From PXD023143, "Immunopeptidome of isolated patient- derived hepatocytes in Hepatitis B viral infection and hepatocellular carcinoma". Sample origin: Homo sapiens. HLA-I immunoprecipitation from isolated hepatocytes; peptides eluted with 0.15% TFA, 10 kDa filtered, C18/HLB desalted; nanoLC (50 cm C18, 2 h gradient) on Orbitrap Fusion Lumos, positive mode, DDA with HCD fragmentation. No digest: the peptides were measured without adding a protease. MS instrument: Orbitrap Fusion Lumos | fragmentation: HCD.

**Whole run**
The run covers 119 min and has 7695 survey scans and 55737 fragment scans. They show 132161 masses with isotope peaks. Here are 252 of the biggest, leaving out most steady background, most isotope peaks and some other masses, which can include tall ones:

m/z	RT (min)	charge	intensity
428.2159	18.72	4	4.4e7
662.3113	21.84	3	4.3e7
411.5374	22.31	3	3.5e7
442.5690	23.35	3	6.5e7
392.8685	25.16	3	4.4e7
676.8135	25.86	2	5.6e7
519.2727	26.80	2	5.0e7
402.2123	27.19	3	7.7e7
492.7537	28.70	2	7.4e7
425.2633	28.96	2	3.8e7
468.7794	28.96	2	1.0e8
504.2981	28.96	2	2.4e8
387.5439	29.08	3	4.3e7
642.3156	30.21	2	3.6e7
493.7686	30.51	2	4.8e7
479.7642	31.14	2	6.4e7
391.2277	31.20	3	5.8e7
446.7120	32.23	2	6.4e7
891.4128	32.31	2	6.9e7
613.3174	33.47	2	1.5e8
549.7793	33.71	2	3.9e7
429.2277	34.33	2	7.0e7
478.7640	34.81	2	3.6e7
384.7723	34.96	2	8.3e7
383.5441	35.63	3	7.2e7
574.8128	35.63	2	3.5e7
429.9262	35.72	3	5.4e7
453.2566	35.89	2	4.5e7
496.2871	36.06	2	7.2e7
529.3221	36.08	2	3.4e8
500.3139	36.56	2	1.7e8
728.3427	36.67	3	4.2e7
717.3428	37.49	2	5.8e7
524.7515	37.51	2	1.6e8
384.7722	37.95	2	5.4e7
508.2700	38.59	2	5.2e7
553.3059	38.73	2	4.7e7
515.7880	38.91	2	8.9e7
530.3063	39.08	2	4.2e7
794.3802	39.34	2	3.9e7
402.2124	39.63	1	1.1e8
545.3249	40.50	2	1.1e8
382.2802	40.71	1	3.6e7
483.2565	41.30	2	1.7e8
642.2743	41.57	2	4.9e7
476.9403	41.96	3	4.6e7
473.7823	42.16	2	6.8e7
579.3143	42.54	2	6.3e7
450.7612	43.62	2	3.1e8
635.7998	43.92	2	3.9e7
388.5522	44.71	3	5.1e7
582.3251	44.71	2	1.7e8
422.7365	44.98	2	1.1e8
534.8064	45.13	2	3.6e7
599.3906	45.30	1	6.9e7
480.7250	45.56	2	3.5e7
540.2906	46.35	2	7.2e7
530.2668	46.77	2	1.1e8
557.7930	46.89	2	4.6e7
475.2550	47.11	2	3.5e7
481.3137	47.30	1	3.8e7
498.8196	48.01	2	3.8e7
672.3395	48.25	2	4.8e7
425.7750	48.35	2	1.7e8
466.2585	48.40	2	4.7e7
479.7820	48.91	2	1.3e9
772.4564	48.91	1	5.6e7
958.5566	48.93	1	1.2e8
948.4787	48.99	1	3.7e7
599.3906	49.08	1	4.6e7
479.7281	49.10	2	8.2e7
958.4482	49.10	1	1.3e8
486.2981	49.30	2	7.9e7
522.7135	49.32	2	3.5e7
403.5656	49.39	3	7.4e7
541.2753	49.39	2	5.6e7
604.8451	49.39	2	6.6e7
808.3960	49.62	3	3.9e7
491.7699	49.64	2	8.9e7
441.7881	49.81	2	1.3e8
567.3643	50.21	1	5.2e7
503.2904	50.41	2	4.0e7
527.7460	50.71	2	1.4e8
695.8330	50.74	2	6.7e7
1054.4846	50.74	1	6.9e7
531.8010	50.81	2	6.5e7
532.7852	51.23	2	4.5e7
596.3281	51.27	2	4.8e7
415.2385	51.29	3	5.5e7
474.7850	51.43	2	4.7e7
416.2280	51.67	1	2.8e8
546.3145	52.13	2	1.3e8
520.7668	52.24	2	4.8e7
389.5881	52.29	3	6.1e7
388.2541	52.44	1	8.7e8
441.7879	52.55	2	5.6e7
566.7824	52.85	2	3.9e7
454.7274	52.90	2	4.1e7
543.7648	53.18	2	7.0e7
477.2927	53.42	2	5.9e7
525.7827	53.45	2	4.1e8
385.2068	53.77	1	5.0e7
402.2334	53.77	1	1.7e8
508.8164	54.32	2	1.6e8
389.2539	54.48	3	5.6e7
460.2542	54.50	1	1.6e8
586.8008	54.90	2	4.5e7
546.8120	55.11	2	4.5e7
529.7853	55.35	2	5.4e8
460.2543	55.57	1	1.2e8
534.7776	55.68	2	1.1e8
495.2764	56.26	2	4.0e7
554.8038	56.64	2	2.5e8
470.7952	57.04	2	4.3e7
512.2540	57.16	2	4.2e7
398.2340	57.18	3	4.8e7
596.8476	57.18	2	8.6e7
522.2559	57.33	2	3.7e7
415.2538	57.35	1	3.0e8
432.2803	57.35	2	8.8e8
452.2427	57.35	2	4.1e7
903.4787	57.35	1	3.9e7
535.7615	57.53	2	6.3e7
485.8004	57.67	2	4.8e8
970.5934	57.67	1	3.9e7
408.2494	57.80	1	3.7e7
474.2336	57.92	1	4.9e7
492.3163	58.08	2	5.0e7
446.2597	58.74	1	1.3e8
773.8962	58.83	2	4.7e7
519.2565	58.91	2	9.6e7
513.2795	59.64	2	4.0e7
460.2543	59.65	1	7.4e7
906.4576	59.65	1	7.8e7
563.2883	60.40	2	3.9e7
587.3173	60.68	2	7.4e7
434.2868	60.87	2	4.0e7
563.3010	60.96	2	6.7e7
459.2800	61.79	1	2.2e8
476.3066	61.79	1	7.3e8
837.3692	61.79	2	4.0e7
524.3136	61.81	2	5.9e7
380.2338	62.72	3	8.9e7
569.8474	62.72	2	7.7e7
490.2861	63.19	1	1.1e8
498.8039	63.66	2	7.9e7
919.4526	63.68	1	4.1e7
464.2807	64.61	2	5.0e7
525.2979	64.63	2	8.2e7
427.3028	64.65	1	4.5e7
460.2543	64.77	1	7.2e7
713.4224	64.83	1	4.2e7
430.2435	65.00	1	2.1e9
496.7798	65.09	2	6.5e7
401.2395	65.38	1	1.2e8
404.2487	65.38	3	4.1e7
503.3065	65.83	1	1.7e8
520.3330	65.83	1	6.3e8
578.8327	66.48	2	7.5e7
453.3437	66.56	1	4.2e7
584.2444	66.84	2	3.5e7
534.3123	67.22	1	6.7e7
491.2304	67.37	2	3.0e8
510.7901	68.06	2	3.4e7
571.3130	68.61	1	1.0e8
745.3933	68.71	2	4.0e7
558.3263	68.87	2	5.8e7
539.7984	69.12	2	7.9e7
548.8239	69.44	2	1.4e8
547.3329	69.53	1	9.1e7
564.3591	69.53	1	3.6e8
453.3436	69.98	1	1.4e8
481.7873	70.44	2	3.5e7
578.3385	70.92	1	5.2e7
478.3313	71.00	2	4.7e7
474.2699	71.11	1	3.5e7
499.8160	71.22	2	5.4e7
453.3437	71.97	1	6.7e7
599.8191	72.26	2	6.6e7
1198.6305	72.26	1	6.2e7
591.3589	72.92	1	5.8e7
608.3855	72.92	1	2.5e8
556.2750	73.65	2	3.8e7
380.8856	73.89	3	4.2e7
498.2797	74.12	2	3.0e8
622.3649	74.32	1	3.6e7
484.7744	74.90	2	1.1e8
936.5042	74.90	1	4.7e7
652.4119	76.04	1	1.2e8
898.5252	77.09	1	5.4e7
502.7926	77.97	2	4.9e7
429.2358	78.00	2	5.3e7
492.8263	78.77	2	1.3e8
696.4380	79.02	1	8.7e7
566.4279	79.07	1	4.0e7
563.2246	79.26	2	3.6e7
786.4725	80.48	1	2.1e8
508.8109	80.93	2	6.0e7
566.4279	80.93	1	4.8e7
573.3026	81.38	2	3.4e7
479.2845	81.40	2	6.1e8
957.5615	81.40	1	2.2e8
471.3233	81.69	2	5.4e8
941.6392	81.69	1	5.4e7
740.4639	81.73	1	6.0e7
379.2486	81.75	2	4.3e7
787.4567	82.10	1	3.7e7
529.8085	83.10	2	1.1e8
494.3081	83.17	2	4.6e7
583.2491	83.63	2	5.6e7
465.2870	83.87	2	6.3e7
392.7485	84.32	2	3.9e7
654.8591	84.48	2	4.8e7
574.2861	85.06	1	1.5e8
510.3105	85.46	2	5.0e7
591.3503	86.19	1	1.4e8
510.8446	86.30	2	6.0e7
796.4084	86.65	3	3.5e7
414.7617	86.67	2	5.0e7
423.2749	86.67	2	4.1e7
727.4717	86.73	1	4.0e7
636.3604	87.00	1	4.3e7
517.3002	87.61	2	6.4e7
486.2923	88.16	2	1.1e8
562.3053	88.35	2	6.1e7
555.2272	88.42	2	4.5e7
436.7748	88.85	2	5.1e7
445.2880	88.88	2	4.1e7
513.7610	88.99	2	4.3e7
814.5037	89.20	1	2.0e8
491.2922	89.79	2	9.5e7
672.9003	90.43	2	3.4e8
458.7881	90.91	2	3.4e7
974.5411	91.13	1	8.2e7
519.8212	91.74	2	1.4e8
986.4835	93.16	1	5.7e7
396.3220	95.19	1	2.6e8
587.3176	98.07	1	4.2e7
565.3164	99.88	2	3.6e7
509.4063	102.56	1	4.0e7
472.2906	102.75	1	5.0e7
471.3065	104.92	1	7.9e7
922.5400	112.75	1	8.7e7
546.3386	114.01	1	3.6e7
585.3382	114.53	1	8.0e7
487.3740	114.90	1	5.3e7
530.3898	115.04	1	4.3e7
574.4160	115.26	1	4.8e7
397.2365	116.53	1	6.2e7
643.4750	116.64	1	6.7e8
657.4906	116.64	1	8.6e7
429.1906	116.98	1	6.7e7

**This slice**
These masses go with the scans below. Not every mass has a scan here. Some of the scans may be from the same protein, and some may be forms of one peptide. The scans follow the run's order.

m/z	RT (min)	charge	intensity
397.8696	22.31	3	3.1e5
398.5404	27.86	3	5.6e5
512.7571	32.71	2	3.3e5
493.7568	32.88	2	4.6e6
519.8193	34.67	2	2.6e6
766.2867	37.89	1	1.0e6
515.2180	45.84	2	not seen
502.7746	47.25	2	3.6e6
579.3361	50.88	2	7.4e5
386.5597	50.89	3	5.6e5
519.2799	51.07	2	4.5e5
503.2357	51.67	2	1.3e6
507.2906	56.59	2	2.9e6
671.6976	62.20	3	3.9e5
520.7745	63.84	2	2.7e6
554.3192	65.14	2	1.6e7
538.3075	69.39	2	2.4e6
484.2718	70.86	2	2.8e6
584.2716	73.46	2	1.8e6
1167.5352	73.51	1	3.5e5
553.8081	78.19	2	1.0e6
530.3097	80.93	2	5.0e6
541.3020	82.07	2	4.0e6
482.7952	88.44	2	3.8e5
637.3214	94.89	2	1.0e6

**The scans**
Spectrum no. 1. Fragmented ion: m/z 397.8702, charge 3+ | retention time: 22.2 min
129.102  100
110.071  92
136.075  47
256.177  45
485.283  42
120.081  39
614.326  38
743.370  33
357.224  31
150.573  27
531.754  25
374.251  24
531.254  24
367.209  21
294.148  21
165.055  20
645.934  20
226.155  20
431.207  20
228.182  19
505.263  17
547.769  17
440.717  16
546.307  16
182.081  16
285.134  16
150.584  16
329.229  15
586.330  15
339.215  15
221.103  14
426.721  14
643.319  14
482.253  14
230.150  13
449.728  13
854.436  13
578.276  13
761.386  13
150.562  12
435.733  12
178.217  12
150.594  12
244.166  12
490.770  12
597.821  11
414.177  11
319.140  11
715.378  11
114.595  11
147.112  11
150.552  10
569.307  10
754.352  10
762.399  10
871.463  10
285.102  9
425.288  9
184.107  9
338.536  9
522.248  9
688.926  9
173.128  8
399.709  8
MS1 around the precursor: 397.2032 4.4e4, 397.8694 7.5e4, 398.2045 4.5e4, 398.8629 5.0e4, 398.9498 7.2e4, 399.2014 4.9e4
Top candidate: RVTQEFHM[Oxidation]K
Certainty: 0.99
Lower-ranked matches: none in contention
Ions assigned:
- 129.102: y1-H2O
- 110.071: imm H
- 256.177: b2
- 485.283: b4
- 120.081: b2-NH3++
- 614.326: b5
- 357.224: b3
- 367.209: y3-CH4SO
- 294.148: y2
- 431.207: y3
- 228.182: a2
- 329.229: a3
- 586.330: a5
- 339.215: b3-H2O
- 643.319: y5-CH4SO
- 230.150: y2-CH4SO
- 449.728: b7++
- 578.276: y4
- 414.177: y3-NH3
- 147.112: y1

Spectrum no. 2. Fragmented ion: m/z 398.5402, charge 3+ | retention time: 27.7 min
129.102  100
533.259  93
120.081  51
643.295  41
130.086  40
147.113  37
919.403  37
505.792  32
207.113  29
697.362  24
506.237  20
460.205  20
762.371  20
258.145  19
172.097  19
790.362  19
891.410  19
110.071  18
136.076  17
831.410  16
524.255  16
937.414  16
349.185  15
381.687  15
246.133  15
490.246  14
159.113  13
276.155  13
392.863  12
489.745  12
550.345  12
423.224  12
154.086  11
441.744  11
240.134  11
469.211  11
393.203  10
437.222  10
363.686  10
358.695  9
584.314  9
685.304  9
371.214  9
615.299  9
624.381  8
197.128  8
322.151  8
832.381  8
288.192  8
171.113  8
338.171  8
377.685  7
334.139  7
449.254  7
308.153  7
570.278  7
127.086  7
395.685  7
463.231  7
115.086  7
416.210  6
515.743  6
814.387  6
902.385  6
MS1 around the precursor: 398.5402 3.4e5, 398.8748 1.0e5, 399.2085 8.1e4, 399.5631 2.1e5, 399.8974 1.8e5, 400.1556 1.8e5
Top candidate: KSFDRHFEK
Certainty: 0.99
Lower-ranked matches: none in contention
Ions assigned:
- 129.102: y1-H2O
- 533.259: y8++
- 120.081: imm F
- 130.086: y1-NH3
- 147.113: y1
- 506.237: int. SFDR
- 258.145: y2-H2O
- 110.071: imm H
- 831.410: y6
- 524.255: b8++
- 490.246: y7++ isotope
- 276.155: y2
- 392.863: precursor-NH3+++
- 489.745: y7++
- 423.224: y3
- 358.695: y5++
- 377.685: b6-NH3++
- 570.278: int. RHFE
- 416.210: y6++
- 515.743: b8-NH3++
- 814.387: y6-NH3

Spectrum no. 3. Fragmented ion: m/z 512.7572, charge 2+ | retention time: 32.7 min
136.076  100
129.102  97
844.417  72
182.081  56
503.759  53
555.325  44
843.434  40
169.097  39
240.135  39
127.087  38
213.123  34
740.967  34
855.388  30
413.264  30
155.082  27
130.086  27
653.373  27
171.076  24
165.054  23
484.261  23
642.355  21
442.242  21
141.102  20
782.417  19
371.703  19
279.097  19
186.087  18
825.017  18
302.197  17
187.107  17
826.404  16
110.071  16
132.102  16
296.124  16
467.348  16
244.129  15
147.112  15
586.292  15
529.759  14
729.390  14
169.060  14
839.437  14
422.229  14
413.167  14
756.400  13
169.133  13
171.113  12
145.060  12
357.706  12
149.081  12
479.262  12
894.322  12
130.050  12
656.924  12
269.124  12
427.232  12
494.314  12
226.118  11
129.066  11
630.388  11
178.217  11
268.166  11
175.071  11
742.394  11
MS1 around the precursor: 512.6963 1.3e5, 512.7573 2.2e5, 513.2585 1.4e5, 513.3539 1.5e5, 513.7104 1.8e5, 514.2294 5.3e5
Top candidate: KQGQISSNY
Certainty: 0.99
Lower-ranked matches: none in contention
Ions assigned:
- 136.076: imm Y
- 182.081: y1
- 555.325: b5
- 843.434: b8
- 240.135: b2-NH3
- 642.355: b6
- 442.242: b4
- 279.097: y2-NH3
- 826.404: b8-NH3
- 296.124: y2
- 729.390: b7
- 427.232: int. QGQI

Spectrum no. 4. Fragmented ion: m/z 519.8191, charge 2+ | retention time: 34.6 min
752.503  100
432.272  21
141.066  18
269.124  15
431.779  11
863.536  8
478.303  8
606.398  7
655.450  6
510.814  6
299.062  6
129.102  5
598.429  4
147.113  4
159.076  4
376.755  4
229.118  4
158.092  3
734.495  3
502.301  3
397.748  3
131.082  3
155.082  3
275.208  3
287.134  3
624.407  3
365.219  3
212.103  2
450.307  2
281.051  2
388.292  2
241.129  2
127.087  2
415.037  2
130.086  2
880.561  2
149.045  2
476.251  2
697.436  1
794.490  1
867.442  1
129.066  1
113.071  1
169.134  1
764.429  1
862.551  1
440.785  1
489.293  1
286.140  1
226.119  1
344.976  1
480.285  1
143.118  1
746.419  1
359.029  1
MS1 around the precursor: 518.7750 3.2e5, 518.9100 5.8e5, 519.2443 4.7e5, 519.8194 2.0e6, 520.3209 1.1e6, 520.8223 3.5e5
Top candidate: GTQPGPLLKK
Certainty: 0.99
Lower-ranked matches: none in contention
Ions assigned:
- 752.503: y7
- 432.272: y8-NH3++
- 141.066: b2-H2O
- 269.124: b3-H2O
- 863.536: y8-NH3
- 478.303: int. PGPLL
- 606.398: int. PGPLLK
- 655.450: y6
- 510.814: precursor-H2O++
- 129.102: y1-H2O
- 598.429: y5
- 147.113: y1
- 159.076: b2
- 376.755: y7++
- 131.082: a2
- 155.082: int. PG
- 275.208: y2
- 287.134: b3
- 365.219: int. PGPL
- 388.292: y3
- 127.087: int. PG-CO
- 130.086: y1-NH3
- 880.561: y8
- 764.429: b8
- 440.785: y8++
- 226.119: int. QP
- 746.419: b8-H2O

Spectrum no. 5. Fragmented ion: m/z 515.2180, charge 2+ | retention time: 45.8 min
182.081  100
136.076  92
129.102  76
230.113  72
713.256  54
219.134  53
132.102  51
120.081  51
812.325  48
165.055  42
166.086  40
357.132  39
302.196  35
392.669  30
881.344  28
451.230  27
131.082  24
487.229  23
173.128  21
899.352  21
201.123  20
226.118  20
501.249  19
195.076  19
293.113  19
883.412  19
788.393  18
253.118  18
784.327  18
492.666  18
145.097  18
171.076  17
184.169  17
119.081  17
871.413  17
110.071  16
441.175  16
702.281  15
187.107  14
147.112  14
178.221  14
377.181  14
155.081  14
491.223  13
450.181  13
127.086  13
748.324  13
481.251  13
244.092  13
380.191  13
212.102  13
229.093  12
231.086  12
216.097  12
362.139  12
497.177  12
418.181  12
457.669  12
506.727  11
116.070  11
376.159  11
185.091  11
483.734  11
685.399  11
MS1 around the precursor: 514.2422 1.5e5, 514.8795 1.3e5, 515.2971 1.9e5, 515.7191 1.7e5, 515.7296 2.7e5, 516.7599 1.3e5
Top candidate: TQFNNNEY
Certainty: 0.75
Lower-ranked matches: none in contention
Ions assigned:
- 182.081: y1
- 136.076: imm Y
- 230.113: b2
- 120.081: imm F
- 293.113: y2-H2O
- 702.281: b6-NH3
- 377.181: b3
- 491.223: b4
- 212.102: b2-H2O
- 376.159: int. FNN

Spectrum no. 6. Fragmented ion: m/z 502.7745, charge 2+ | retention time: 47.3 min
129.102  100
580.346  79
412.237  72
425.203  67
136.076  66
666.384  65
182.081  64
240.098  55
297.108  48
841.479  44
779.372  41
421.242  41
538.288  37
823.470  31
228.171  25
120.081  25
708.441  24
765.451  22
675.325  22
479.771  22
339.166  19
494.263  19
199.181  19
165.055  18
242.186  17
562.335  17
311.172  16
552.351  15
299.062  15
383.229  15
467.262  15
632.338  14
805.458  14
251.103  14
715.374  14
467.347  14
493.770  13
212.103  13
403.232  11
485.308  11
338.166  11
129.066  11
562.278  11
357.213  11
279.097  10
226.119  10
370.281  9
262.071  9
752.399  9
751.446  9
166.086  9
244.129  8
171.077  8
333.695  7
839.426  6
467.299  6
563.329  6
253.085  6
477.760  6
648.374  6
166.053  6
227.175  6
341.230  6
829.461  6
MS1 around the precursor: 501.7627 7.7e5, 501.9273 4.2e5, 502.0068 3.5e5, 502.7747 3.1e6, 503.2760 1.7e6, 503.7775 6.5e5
Top candidate: [Gln->pyro-Glu]-QQVKIKDY
Certainty: 0.99
Lower-ranked matches: none in contention
Ions assigned:
- 580.346: b5
- 412.237: b7++
- 425.203: y3
- 136.076: imm Y
- 666.384: y5
- 182.081: y1
- 240.098: b2
- 297.108: y2
- 538.288: y4
- 823.470: b7
- 228.171: int. VK
- 708.441: b6
- 765.451: y6
- 339.166: b3
- 494.263: precursor-NH3++
- 242.186: int. KI
- 562.335: b5-H2O
- 311.172: a3
- 552.351: a5
- 383.229: y6++
- 467.262: b4
- 805.458: b7-H2O
- 493.770: precursor-H2O++
- 212.103: a2
- 403.232: b7-H2O++
- 485.308: int. KIKD
- 357.213: int. IKD
- 279.097: y2-H2O
- 370.281: int. KIK
- 244.129: int. KD
- 333.695: y5++
- 648.374: y5-H2O

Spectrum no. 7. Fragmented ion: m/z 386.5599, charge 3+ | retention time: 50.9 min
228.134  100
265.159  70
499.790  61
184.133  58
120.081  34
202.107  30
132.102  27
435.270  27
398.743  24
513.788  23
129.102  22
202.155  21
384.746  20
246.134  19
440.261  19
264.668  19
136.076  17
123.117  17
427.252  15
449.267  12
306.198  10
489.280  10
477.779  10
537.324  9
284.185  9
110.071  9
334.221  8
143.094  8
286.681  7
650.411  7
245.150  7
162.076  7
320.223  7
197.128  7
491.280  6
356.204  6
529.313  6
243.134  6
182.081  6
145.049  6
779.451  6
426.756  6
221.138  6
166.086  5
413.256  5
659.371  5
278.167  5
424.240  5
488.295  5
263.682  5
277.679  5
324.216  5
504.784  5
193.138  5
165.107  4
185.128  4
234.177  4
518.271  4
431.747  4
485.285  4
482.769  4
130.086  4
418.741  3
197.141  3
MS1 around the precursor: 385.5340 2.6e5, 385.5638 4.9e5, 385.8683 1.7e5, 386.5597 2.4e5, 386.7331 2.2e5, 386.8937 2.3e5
Top candidate: RQRLIETEL
Certainty: 0.99
Lower-ranked matches: none in contention
Ions assigned:
- 132.102: y1
- 398.743: b6++
- 513.788: b8++
- 440.261: b7-H2O++
- 449.267: b7++
- 537.324: b4-NH3
- 334.221: b5++
- 650.411: b5-NH3
- 243.134: y2-H2O
- 779.451: b6-NH3
- 221.138: b3++
- 424.240: b3-NH3
- 277.679: b4++
- 504.784: b8-H2O++

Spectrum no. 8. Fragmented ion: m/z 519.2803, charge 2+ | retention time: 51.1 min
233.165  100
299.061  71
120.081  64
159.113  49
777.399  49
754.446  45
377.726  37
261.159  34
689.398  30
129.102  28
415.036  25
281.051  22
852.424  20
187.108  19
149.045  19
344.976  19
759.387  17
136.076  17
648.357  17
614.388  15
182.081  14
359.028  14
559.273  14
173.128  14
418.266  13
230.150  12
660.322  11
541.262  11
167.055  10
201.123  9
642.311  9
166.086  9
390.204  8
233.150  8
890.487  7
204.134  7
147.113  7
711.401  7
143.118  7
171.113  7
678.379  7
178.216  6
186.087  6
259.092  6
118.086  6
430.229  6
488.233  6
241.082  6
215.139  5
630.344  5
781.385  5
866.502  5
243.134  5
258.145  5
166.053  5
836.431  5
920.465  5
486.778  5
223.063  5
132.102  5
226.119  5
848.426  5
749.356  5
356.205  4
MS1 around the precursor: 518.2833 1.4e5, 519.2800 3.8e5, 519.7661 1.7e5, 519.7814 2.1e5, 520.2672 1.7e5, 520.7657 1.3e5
Top candidate: FLEETKATV
Certainty: 0.99
Lower-ranked matches: none in contention
Ions assigned:
- 233.165: a2
- 120.081: imm F
- 777.399: y7
- 261.159: b2
- 759.387: y7-H2O
- 648.357: y6
- 418.266: y4
- 201.123: y2-H2O
- 390.204: b3
- 890.487: y8
- 118.086: y1
- 430.229: int. ETKA
- 488.233: int. EETK
- 630.344: y6-H2O
- 920.465: b8

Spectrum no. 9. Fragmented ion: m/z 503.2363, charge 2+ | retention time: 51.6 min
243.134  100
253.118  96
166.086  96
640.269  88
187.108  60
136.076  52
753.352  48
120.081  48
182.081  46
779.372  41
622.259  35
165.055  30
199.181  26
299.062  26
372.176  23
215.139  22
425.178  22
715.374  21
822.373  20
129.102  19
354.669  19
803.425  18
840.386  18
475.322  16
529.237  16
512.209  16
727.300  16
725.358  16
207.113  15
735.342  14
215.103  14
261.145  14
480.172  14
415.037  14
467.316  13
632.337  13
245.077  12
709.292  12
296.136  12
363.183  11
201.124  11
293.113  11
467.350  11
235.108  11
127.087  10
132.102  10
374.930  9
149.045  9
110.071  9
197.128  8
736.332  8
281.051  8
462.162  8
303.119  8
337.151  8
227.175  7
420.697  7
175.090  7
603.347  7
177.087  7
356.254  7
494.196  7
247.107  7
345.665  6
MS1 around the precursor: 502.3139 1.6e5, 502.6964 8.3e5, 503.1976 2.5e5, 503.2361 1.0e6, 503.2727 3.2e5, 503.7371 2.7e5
Top candidate: GTHESQISF
Certainty: 0.99
Lower-ranked matches: none in contention
Ions assigned:
- 253.118: y2
- 166.086: y1
- 640.269: b6
- 753.352: b7
- 120.081: imm F
- 622.259: b6-H2O
- 425.178: b4
- 822.373: b8-H2O
- 840.386: b8
- 512.209: b5
- 725.358: a7
- 735.342: b7-H2O
- 296.136: b3
- 235.108: y2-H2O
- 110.071: imm H
- 736.332: b7-NH3
- 420.697: b8++
- 494.196: b5-H2O

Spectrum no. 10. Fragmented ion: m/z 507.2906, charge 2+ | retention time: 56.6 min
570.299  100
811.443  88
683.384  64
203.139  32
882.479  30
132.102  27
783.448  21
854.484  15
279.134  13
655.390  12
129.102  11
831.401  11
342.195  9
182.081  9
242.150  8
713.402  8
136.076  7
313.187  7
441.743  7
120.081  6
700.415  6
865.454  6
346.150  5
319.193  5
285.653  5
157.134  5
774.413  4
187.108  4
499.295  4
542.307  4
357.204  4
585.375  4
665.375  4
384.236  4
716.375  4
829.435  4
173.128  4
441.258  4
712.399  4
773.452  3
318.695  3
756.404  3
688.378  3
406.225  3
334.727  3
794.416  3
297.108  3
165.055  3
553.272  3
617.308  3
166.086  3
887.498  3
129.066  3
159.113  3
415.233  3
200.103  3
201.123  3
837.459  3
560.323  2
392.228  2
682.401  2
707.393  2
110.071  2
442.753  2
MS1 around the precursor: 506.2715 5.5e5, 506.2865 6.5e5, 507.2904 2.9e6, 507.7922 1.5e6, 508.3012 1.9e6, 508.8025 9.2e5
Top candidate: RLNGEIQAL
Certainty: 0.99
Lower-ranked matches: none in contention
Ions assigned:
- 570.299: b5
- 811.443: b7
- 683.384: b6
- 203.139: y2
- 882.479: b8
- 132.102: y1
- 783.448: a7
- 854.484: a8
- 655.390: a6
- 342.195: b6++
- 242.150: int. IQ
- 313.187: y3-H2O
- 441.743: b8++
- 865.454: b8-NH3
- 285.653: b5++
- 542.307: a5
- 665.375: b6-H2O
- 384.236: b3
- 441.258: b4
- 406.225: b7++
- 794.416: b7-NH3
- 553.272: b5-NH3
- 200.103: int. QA

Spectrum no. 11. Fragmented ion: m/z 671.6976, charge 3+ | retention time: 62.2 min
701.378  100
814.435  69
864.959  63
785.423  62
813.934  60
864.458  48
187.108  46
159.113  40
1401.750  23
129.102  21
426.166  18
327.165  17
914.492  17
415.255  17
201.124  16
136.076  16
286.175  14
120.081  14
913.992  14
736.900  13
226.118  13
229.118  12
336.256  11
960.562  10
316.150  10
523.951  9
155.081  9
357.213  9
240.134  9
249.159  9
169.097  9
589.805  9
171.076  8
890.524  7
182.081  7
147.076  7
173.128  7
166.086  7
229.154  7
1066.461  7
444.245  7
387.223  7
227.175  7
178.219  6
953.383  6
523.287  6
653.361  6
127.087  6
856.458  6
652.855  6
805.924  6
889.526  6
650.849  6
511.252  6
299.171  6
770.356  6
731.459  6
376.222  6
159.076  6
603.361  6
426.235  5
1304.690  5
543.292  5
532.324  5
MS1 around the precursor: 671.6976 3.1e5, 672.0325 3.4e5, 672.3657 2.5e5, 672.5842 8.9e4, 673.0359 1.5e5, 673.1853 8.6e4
Top candidate: SVVTGPAPSQEAGTKARFPL
Certainty: 0.99
Lower-ranked matches: none in contention
Ions assigned:
- 701.378: y13++
- 814.435: y16++ isotope
- 864.959: y17++ isotope
- 785.423: y15++
- 813.934: y16++
- 864.458: y17++
- 187.108: b2
- 159.113: a2
- 1401.750: y13
- 327.165: int. TGPA
- 914.492: y18++ isotope
- 201.124: int. VT
- 286.175: b3
- 120.081: imm F
- 913.992: y18++
- 736.900: y14++
- 226.118: int. GPA
- 960.562: y9
- 155.081: int. GP
- 357.213: int. VVTG
- 169.097: b2-H2O
- 173.128: int. VT-CO
- 229.154: y2
- 444.245: b5
- 387.223: b4
- 523.287: b6-H2O
- 653.361: y12++ isotope
- 127.087: int. GP-CO
- 652.855: y12++
- 889.526: y8
- 731.459: y6
- 376.222: y3
- 159.076: int. TG
- 603.361: y5
- 426.235: b5-H2O
- 1304.690: y12
- 532.324: y4

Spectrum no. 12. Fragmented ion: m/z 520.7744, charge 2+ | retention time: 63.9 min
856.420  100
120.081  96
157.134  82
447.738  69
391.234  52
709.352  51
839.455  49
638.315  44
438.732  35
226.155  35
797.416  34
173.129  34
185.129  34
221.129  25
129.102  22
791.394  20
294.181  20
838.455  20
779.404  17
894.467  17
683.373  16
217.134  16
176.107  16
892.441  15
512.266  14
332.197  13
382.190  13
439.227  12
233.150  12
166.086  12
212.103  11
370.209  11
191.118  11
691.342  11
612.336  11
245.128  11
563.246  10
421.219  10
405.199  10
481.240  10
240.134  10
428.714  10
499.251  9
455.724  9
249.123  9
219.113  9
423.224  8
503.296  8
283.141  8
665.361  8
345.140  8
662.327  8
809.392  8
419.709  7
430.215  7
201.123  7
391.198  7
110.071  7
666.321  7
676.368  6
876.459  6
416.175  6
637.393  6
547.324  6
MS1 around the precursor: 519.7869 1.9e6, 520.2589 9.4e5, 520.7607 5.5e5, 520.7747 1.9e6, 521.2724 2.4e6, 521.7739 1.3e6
Top candidate: ALFASQEKF
Certainty: 0.99
Lower-ranked matches: none in contention
Ions assigned:
- 856.420: y7
- 120.081: imm F
- 157.134: a2
- 709.352: y6
- 638.315: y5
- 185.129: b2
- 294.181: y2
- 512.266: precursor-NH3++
- 332.197: b3
- 166.086: y1
- 691.342: y6-H2O
- 428.714: y7++
- 423.224: y3
- 345.140: int. SQE
- 419.709: y7-H2O++
- 416.175: int. ASQE
Likely also present: FPNAIEHTL, 2+, precursor 521.27. Ions: y2 233.150, b2 245.128, y3 370.209, y4 499.251, y5 612.336, y6 683.373, y7 797.416, b7 809.392, y8 894.467

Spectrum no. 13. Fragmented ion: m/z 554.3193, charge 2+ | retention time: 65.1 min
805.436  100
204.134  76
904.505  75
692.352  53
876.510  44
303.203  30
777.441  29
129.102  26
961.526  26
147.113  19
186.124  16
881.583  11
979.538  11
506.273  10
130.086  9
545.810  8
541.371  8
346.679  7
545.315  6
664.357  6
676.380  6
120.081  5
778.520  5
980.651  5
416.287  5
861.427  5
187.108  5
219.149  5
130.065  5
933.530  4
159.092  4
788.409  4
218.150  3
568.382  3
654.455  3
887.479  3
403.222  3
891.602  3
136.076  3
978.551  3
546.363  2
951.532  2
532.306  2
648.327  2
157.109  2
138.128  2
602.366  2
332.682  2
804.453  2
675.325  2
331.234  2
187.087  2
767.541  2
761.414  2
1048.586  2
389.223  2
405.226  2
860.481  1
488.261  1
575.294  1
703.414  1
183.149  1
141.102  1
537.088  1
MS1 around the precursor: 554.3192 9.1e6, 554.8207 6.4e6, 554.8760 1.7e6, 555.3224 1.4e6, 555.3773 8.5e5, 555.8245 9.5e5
Top candidate: RTFTWLVGK
Certainty: 0.99
Lower-ranked matches: none in contention
Ions assigned:
- 805.436: b6
- 204.134: y2
- 904.505: b7
- 692.352: b5
- 876.510: a7
- 303.203: y3
- 777.441: a6
- 129.102: y1-H2O
- 961.526: b8
- 147.113: y1
- 186.124: y2-H2O
- 506.273: b4
- 130.086: y1-NH3
- 545.810: precursor-NH3++
- 346.679: b5++
- 545.315: precursor-H2O++
- 664.357: a5
- 120.081: imm F
- 416.287: y4
- 187.108: y2-NH3
- 933.530: a8
- 159.092: imm W
- 788.409: b6-NH3
- 887.479: b7-NH3
- 403.222: b6++
- 951.532: y8
- 602.366: y5
- 675.325: b5-NH3
- 405.226: b3
- 488.261: b4-H2O
- 703.414: y6

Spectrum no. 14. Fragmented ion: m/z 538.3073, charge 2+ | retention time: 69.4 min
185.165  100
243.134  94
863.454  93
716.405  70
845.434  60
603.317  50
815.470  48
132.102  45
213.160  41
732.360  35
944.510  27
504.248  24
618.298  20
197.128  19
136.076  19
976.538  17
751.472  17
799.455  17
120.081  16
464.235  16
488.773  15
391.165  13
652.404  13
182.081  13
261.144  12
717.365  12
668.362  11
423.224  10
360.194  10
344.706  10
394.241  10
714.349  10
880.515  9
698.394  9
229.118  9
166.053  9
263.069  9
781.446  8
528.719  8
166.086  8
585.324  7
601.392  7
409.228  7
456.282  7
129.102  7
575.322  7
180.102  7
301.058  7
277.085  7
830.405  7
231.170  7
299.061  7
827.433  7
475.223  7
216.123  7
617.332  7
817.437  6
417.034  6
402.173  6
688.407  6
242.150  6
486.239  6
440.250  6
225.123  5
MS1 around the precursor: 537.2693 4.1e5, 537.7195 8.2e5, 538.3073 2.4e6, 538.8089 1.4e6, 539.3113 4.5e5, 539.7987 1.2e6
Top candidate: VLM[Oxidation]DKLVEL
Certainty: 0.99
Lower-ranked matches: none in contention
Ions assigned:
- 185.165: a2
- 243.134: y2-H2O
- 863.454: y7
- 716.405: b6
- 603.317: b5
- 815.470: b7
- 132.102: y1
- 213.160: b2
- 944.510: b8
- 504.248: int. LM[Oxidation]DK
- 976.538: y8
- 751.472: b7-CH4SO
- 799.455: y7-CH4SO
- 488.773: y8++
- 391.165: int. M[Oxidation]DK
- 652.404: b6-CH4SO
- 261.144: y2
- 423.224: y7-H2O++
- 360.194: b3
- 880.515: b8-CH4SO
- 698.394: b6-H2O
- 229.118: int. VE
- 263.069: int. M[Oxidation]D
- 601.392: y5
- 456.282: int. DKLV
- 575.322: a5
- 475.223: b4
- 688.407: a6

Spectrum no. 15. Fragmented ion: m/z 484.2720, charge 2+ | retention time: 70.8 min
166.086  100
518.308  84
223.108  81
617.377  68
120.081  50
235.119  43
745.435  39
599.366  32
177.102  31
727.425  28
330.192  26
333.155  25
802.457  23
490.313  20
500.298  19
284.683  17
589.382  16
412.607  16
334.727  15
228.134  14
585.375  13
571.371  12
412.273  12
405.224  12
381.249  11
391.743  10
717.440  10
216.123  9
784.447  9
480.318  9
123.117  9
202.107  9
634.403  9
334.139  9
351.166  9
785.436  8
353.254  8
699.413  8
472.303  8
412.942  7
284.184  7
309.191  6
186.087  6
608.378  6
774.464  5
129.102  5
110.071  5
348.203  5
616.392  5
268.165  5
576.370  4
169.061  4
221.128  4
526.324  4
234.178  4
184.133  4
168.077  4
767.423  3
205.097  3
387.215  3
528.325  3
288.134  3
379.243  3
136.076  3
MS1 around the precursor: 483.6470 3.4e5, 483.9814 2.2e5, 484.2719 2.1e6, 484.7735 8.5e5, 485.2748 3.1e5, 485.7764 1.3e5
Top candidate: HPLGIVQGF
Certainty: 0.99
Lower-ranked matches: none in contention
Ions assigned:
- 166.086: y1
- 518.308: b5
- 223.108: y2
- 617.377: b6
- 120.081: imm F
- 235.119: b2
- 745.435: b7
- 599.366: b6-H2O
- 727.425: b7-H2O
- 330.192: b3-H2O
- 333.155: y3-H2O
- 802.457: b8
- 490.313: a5
- 500.298: b5-H2O
- 589.382: a6
- 228.134: int. VQ
- 405.224: b4
- 381.249: int. PLGI
- 717.440: a7
- 784.447: b8-H2O
- 480.318: int. PLGIV
- 334.139: y3-NH3
- 351.166: y3
- 785.436: b8-NH3
- 309.191: b6++
- 186.087: int. QG
- 608.378: int. PLGIVQ
- 774.464: a8
- 110.071: imm H
- 348.203: b3
- 268.165: int. PLG
- 205.097: y2-H2O
- 387.215: b4-H2O

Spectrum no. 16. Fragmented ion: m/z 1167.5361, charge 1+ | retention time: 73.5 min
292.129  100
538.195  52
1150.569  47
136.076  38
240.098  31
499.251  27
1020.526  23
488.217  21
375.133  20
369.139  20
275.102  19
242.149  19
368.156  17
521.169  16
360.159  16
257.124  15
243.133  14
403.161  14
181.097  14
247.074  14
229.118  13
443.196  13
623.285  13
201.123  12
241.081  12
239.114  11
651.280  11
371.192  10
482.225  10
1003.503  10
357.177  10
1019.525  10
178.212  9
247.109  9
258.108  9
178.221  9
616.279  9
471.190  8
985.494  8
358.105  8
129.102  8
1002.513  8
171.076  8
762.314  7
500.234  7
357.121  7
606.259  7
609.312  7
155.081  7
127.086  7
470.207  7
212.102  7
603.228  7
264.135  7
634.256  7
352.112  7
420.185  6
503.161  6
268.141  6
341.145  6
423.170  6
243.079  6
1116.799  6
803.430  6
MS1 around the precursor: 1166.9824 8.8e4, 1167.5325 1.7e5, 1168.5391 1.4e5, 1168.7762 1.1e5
Top candidate: YQMDIQQEL
Certainty: 0.98
Lower-ranked matches: none in contention
Ions assigned:
- 292.129: b2
- 538.195: b4
- 136.076: imm Y
- 499.251: y4-H2O
- 488.217: int. QMDI
- 375.133: int. QMD
- 521.169: b4-NH3
- 360.159: int. MDI
- 243.133: y2-H2O
- 623.285: a5
- 651.280: b5
- 371.192: y3-H2O
- 357.177: int. DIQ
- 762.314: b6-NH3
- 500.234: y4-NH3
- 264.135: a2
- 634.256: b5-NH3
- 423.170: b3

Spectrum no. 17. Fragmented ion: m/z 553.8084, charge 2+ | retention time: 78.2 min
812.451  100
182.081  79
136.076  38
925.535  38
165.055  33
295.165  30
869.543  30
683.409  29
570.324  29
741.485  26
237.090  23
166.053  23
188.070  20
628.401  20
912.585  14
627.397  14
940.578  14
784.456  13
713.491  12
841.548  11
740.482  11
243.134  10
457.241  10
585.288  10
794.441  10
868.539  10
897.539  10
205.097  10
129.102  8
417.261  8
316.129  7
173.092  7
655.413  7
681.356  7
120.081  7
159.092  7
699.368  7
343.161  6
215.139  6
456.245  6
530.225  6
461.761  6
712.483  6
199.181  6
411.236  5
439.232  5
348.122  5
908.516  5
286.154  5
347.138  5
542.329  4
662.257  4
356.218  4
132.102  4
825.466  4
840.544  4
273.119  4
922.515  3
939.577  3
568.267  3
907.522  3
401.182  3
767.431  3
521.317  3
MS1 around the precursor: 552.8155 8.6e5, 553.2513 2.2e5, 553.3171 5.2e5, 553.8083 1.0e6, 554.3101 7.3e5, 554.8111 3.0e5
Top candidate: KVNDILELY
Certainty: 0.98
Lower-ranked matches: none in contention
Ions assigned:
- 812.451: b7
- 182.081: y1
- 136.076: imm Y
- 925.535: b8
- 295.165: y2
- 683.409: b6
- 570.324: b5
- 784.456: a7
- 243.134: int. LE
- 457.241: b4
- 794.441: b7-H2O
- 897.539: a8
- 655.413: a6
- 343.161: int. NDI
- 215.139: int. LE-CO
- 456.245: int. NDIL
- 439.232: b4-H2O
- 908.516: b8-NH3
- 542.329: a5
- 356.218: int. ILE
- 907.522: b8-H2O
Likely also present: RLFPLIQAM[Oxidation], 2+, precursor 552.82. Ions: y1 166.053, y2 237.090, b3 417.261, b5 627.397, b6 740.482, b7 868.539, b8 939.577

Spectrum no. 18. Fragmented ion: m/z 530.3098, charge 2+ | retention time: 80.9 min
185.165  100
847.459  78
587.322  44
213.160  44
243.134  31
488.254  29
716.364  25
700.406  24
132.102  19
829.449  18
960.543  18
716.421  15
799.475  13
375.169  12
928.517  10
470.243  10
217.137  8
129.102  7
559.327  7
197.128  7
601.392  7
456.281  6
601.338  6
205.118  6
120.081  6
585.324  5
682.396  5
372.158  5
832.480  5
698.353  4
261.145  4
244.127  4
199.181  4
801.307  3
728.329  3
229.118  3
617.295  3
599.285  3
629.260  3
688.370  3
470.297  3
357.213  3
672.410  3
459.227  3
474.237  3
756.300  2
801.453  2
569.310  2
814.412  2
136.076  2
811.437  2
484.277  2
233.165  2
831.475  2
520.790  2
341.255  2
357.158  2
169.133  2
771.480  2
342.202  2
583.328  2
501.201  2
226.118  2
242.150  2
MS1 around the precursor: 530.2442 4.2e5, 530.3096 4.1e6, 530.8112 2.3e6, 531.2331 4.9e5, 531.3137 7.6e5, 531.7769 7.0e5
Compared with scan 14, this peptide measures about 16.00 Da lighter. Shared peaks include that scan's b2, y1, y2 and y5. Shifted by that mass: scan 14's b4 to 459.227, b5 to 587.322, b6 to 700.406, b7 to 799.475, b8 to 928.517.
Top candidate: VLMDKLVEL
Certainty: 0.99
Lower-ranked matches: none in contention
Ions assigned:
- 185.165: a2
- 847.459: y7
- 587.322: b5
- 213.160: b2
- 243.134: y2-H2O
- 488.254: int. LMDK
- 700.406: b6
- 132.102: y1
- 829.449: y7-H2O
- 960.543: y8
- 716.421: y6
- 799.475: b7
- 375.169: int. MDK
- 928.517: b8
- 559.327: a5
- 601.392: y5
- 456.281: int. DKLV
- 682.396: b6-H2O
- 261.145: y2
- 244.127: int. DK
- 229.118: int. VE
- 470.297: int. KLVE
- 357.213: int. DKL
- 672.410: a6
- 459.227: b4
- 569.310: b5-H2O
- 341.255: int. KLV
- 771.480: a7
- 342.202: y3-H2O

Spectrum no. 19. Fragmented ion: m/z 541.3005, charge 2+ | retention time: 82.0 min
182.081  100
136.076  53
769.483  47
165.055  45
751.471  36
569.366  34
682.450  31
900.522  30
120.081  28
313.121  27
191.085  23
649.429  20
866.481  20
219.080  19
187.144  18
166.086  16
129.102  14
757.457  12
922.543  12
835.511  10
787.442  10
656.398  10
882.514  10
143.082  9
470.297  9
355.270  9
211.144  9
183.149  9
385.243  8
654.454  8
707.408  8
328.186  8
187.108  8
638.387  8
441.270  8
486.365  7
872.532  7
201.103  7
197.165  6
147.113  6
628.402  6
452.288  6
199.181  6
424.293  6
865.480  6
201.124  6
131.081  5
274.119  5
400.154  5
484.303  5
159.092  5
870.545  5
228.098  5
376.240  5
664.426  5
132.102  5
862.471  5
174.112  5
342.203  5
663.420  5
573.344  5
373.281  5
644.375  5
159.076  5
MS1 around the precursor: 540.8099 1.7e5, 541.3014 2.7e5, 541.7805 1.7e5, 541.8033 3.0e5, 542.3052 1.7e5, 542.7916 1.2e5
Top candidate: KLIDVISMY
Certainty: 0.99
Lower-ranked matches: none in contention
Ions assigned:
- 182.081: y1
- 136.076: imm Y
- 769.483: b7
- 751.471: b7-H2O
- 569.366: b5
- 682.450: b6
- 900.522: b8
- 313.121: y2
- 191.085: int. SM-CO
- 219.080: int. SM
- 882.514: b8-H2O
- 470.297: b4
- 355.270: b3
- 385.243: b7++
- 654.454: a6
- 328.186: int. IDV
- 441.270: int. LIDV
- 872.532: a8
- 452.288: b4-H2O
- 201.124: int. IS
- 400.154: y3
- 376.240: b7-H2O++
- 342.203: int. LID
Likely also present: GTSWYIILK, 2+, precursor 540.81. Ions: y1 147.113, b2 159.076, y3 373.281, y4 486.365, y5 649.429, y6 835.511, y7 922.543

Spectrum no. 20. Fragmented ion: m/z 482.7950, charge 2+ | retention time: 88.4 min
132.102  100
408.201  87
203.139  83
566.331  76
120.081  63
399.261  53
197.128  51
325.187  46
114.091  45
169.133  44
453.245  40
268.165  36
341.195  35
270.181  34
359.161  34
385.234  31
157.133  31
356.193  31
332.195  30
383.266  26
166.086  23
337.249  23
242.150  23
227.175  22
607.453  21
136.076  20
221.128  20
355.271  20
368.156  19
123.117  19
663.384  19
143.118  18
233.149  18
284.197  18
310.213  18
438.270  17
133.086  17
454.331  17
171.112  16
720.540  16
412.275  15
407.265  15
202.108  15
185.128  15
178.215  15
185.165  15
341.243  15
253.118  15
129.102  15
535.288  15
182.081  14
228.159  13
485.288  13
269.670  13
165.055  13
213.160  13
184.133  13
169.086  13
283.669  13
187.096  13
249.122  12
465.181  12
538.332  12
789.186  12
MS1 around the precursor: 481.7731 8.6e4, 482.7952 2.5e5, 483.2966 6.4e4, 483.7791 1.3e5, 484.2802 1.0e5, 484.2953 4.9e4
Top candidate: LQNPLPVAL
Certainty: 0.99
Lower-ranked matches: none in contention
Ions assigned:
- 132.102: y1
- 203.139: y2
- 566.331: b5
- 399.261: y4
- 325.187: int. NPL
- 114.091: y1-H2O
- 453.245: b4
- 268.165: int. PVA
- 356.193: b3
- 242.150: b2
- 663.384: b6
- 284.197: y3-H2O
- 310.213: int. LPV
- 407.265: int. PLPV
- 185.128: y2-H2O
- 538.332: a5

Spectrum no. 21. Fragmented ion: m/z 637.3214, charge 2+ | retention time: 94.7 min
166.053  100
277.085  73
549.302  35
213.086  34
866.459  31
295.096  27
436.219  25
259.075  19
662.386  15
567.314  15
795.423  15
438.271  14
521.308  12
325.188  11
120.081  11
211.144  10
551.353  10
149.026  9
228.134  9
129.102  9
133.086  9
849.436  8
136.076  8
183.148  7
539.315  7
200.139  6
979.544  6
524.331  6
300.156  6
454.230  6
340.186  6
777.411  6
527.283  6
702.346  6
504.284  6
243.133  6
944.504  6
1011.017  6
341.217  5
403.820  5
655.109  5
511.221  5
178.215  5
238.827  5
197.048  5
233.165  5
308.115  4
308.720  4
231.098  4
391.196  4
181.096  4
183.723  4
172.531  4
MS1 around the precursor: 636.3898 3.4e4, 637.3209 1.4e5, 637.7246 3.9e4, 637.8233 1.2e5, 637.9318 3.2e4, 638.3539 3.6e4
Top candidate: EPINIIDALEM[Oxidation]
Certainty: 0.99
Lower-ranked matches: none in contention
Ions assigned:
- 166.053: y1
- 277.085: y2-H2O
- 549.302: b5-H2O
- 866.459: b8
- 295.096: y2
- 436.219: b4-H2O
- 662.386: b6-H2O
- 567.314: b5
- 795.423: b7
- 438.271: int. PINI
- 325.188: int. PIN
- 211.144: int. PI
- 551.353: int. PINII
- 228.134: int. IN
- 849.436: b8-NH3
- 183.148: int. PI-CO
- 539.315: a5
- 200.139: int. IN-CO
- 979.544: b9
- 300.156: int. IDA
- 454.230: b4
- 340.186: b3
- 777.411: b7-H2O
- 243.133: int. LE
- 341.217: int. INI
- 231.098: y2-CH4SO

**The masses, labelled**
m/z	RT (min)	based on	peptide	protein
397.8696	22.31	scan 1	RVTQEFHM[Oxidation]K	APOB
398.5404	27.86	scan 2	KSFDRHFEK	APOB
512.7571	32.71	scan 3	KQGQISSNY	ZNF281
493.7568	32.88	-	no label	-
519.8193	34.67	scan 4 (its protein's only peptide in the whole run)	GTQPGPLLKK	ITIH5 (rests on one peptide)
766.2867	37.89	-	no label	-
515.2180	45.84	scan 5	TQFNNNEY (uncertain)	APOB, if the peptide is right
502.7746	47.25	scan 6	[Gln->pyro-Glu]-QQVKIKDY	APOB
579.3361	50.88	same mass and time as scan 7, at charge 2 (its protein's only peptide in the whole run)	RQRLIETEL	MTCL2 (rests on one peptide)
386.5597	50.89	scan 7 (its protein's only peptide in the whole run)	RQRLIETEL	MTCL2 (rests on one peptide)
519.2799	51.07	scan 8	FLEETKATV	APOB
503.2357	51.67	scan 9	GTHESQISF	APOB
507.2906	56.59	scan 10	RLNGEIQAL	APOB
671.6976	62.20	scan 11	SVVTGPAPSQEAGTKARFPL	TGM2
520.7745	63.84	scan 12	ALFASQEKF	PEX19
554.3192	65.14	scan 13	RTFTWLVGK	MYO1C
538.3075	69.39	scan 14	VLM[Oxidation]DKLVEL	APOB
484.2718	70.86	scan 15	HPLGIVQGF	MCMBP
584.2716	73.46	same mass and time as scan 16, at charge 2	YQMDIQQEL	APOB
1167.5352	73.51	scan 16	YQMDIQQEL	APOB
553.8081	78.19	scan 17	KVNDILELY	MCMBP
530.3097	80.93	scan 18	VLMDKLVEL	APOB
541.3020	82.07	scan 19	KLIDVISMY	APOB
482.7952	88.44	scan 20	LQNPLPVAL	TGM2
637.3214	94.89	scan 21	EPINIIDALEM[Oxidation]	APOB

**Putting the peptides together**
- Scans 1, 2, 6, 8, 9, 10, 14, 16, 18, 19 and 21: 10 peptides of Apolipoprotein B-100 (APOB, P04114). These scans cover residues 2032-2042, 2356-2364, 2382-2389, 2449-2457, 2469-2477, 2524-2532, 2940-2948, 3202-3210, 4177-4185 and 4261-4269 of its 4563 residues. Scan 5 may belong here too.
- Scans 11 and 20: 2 peptides of Protein-glutamine gamma-glutamyltransferase 2 (TGM2, P21980). These scans cover residues 60-79 and 609-617 of its 687 residues.
- Scans 15 and 17: 2 peptides of Mini-chromosome maintenance complex-binding protein (MCMBP, Q9BTE3). These scans cover residues 10-18 and 251-259 of its 642 residues.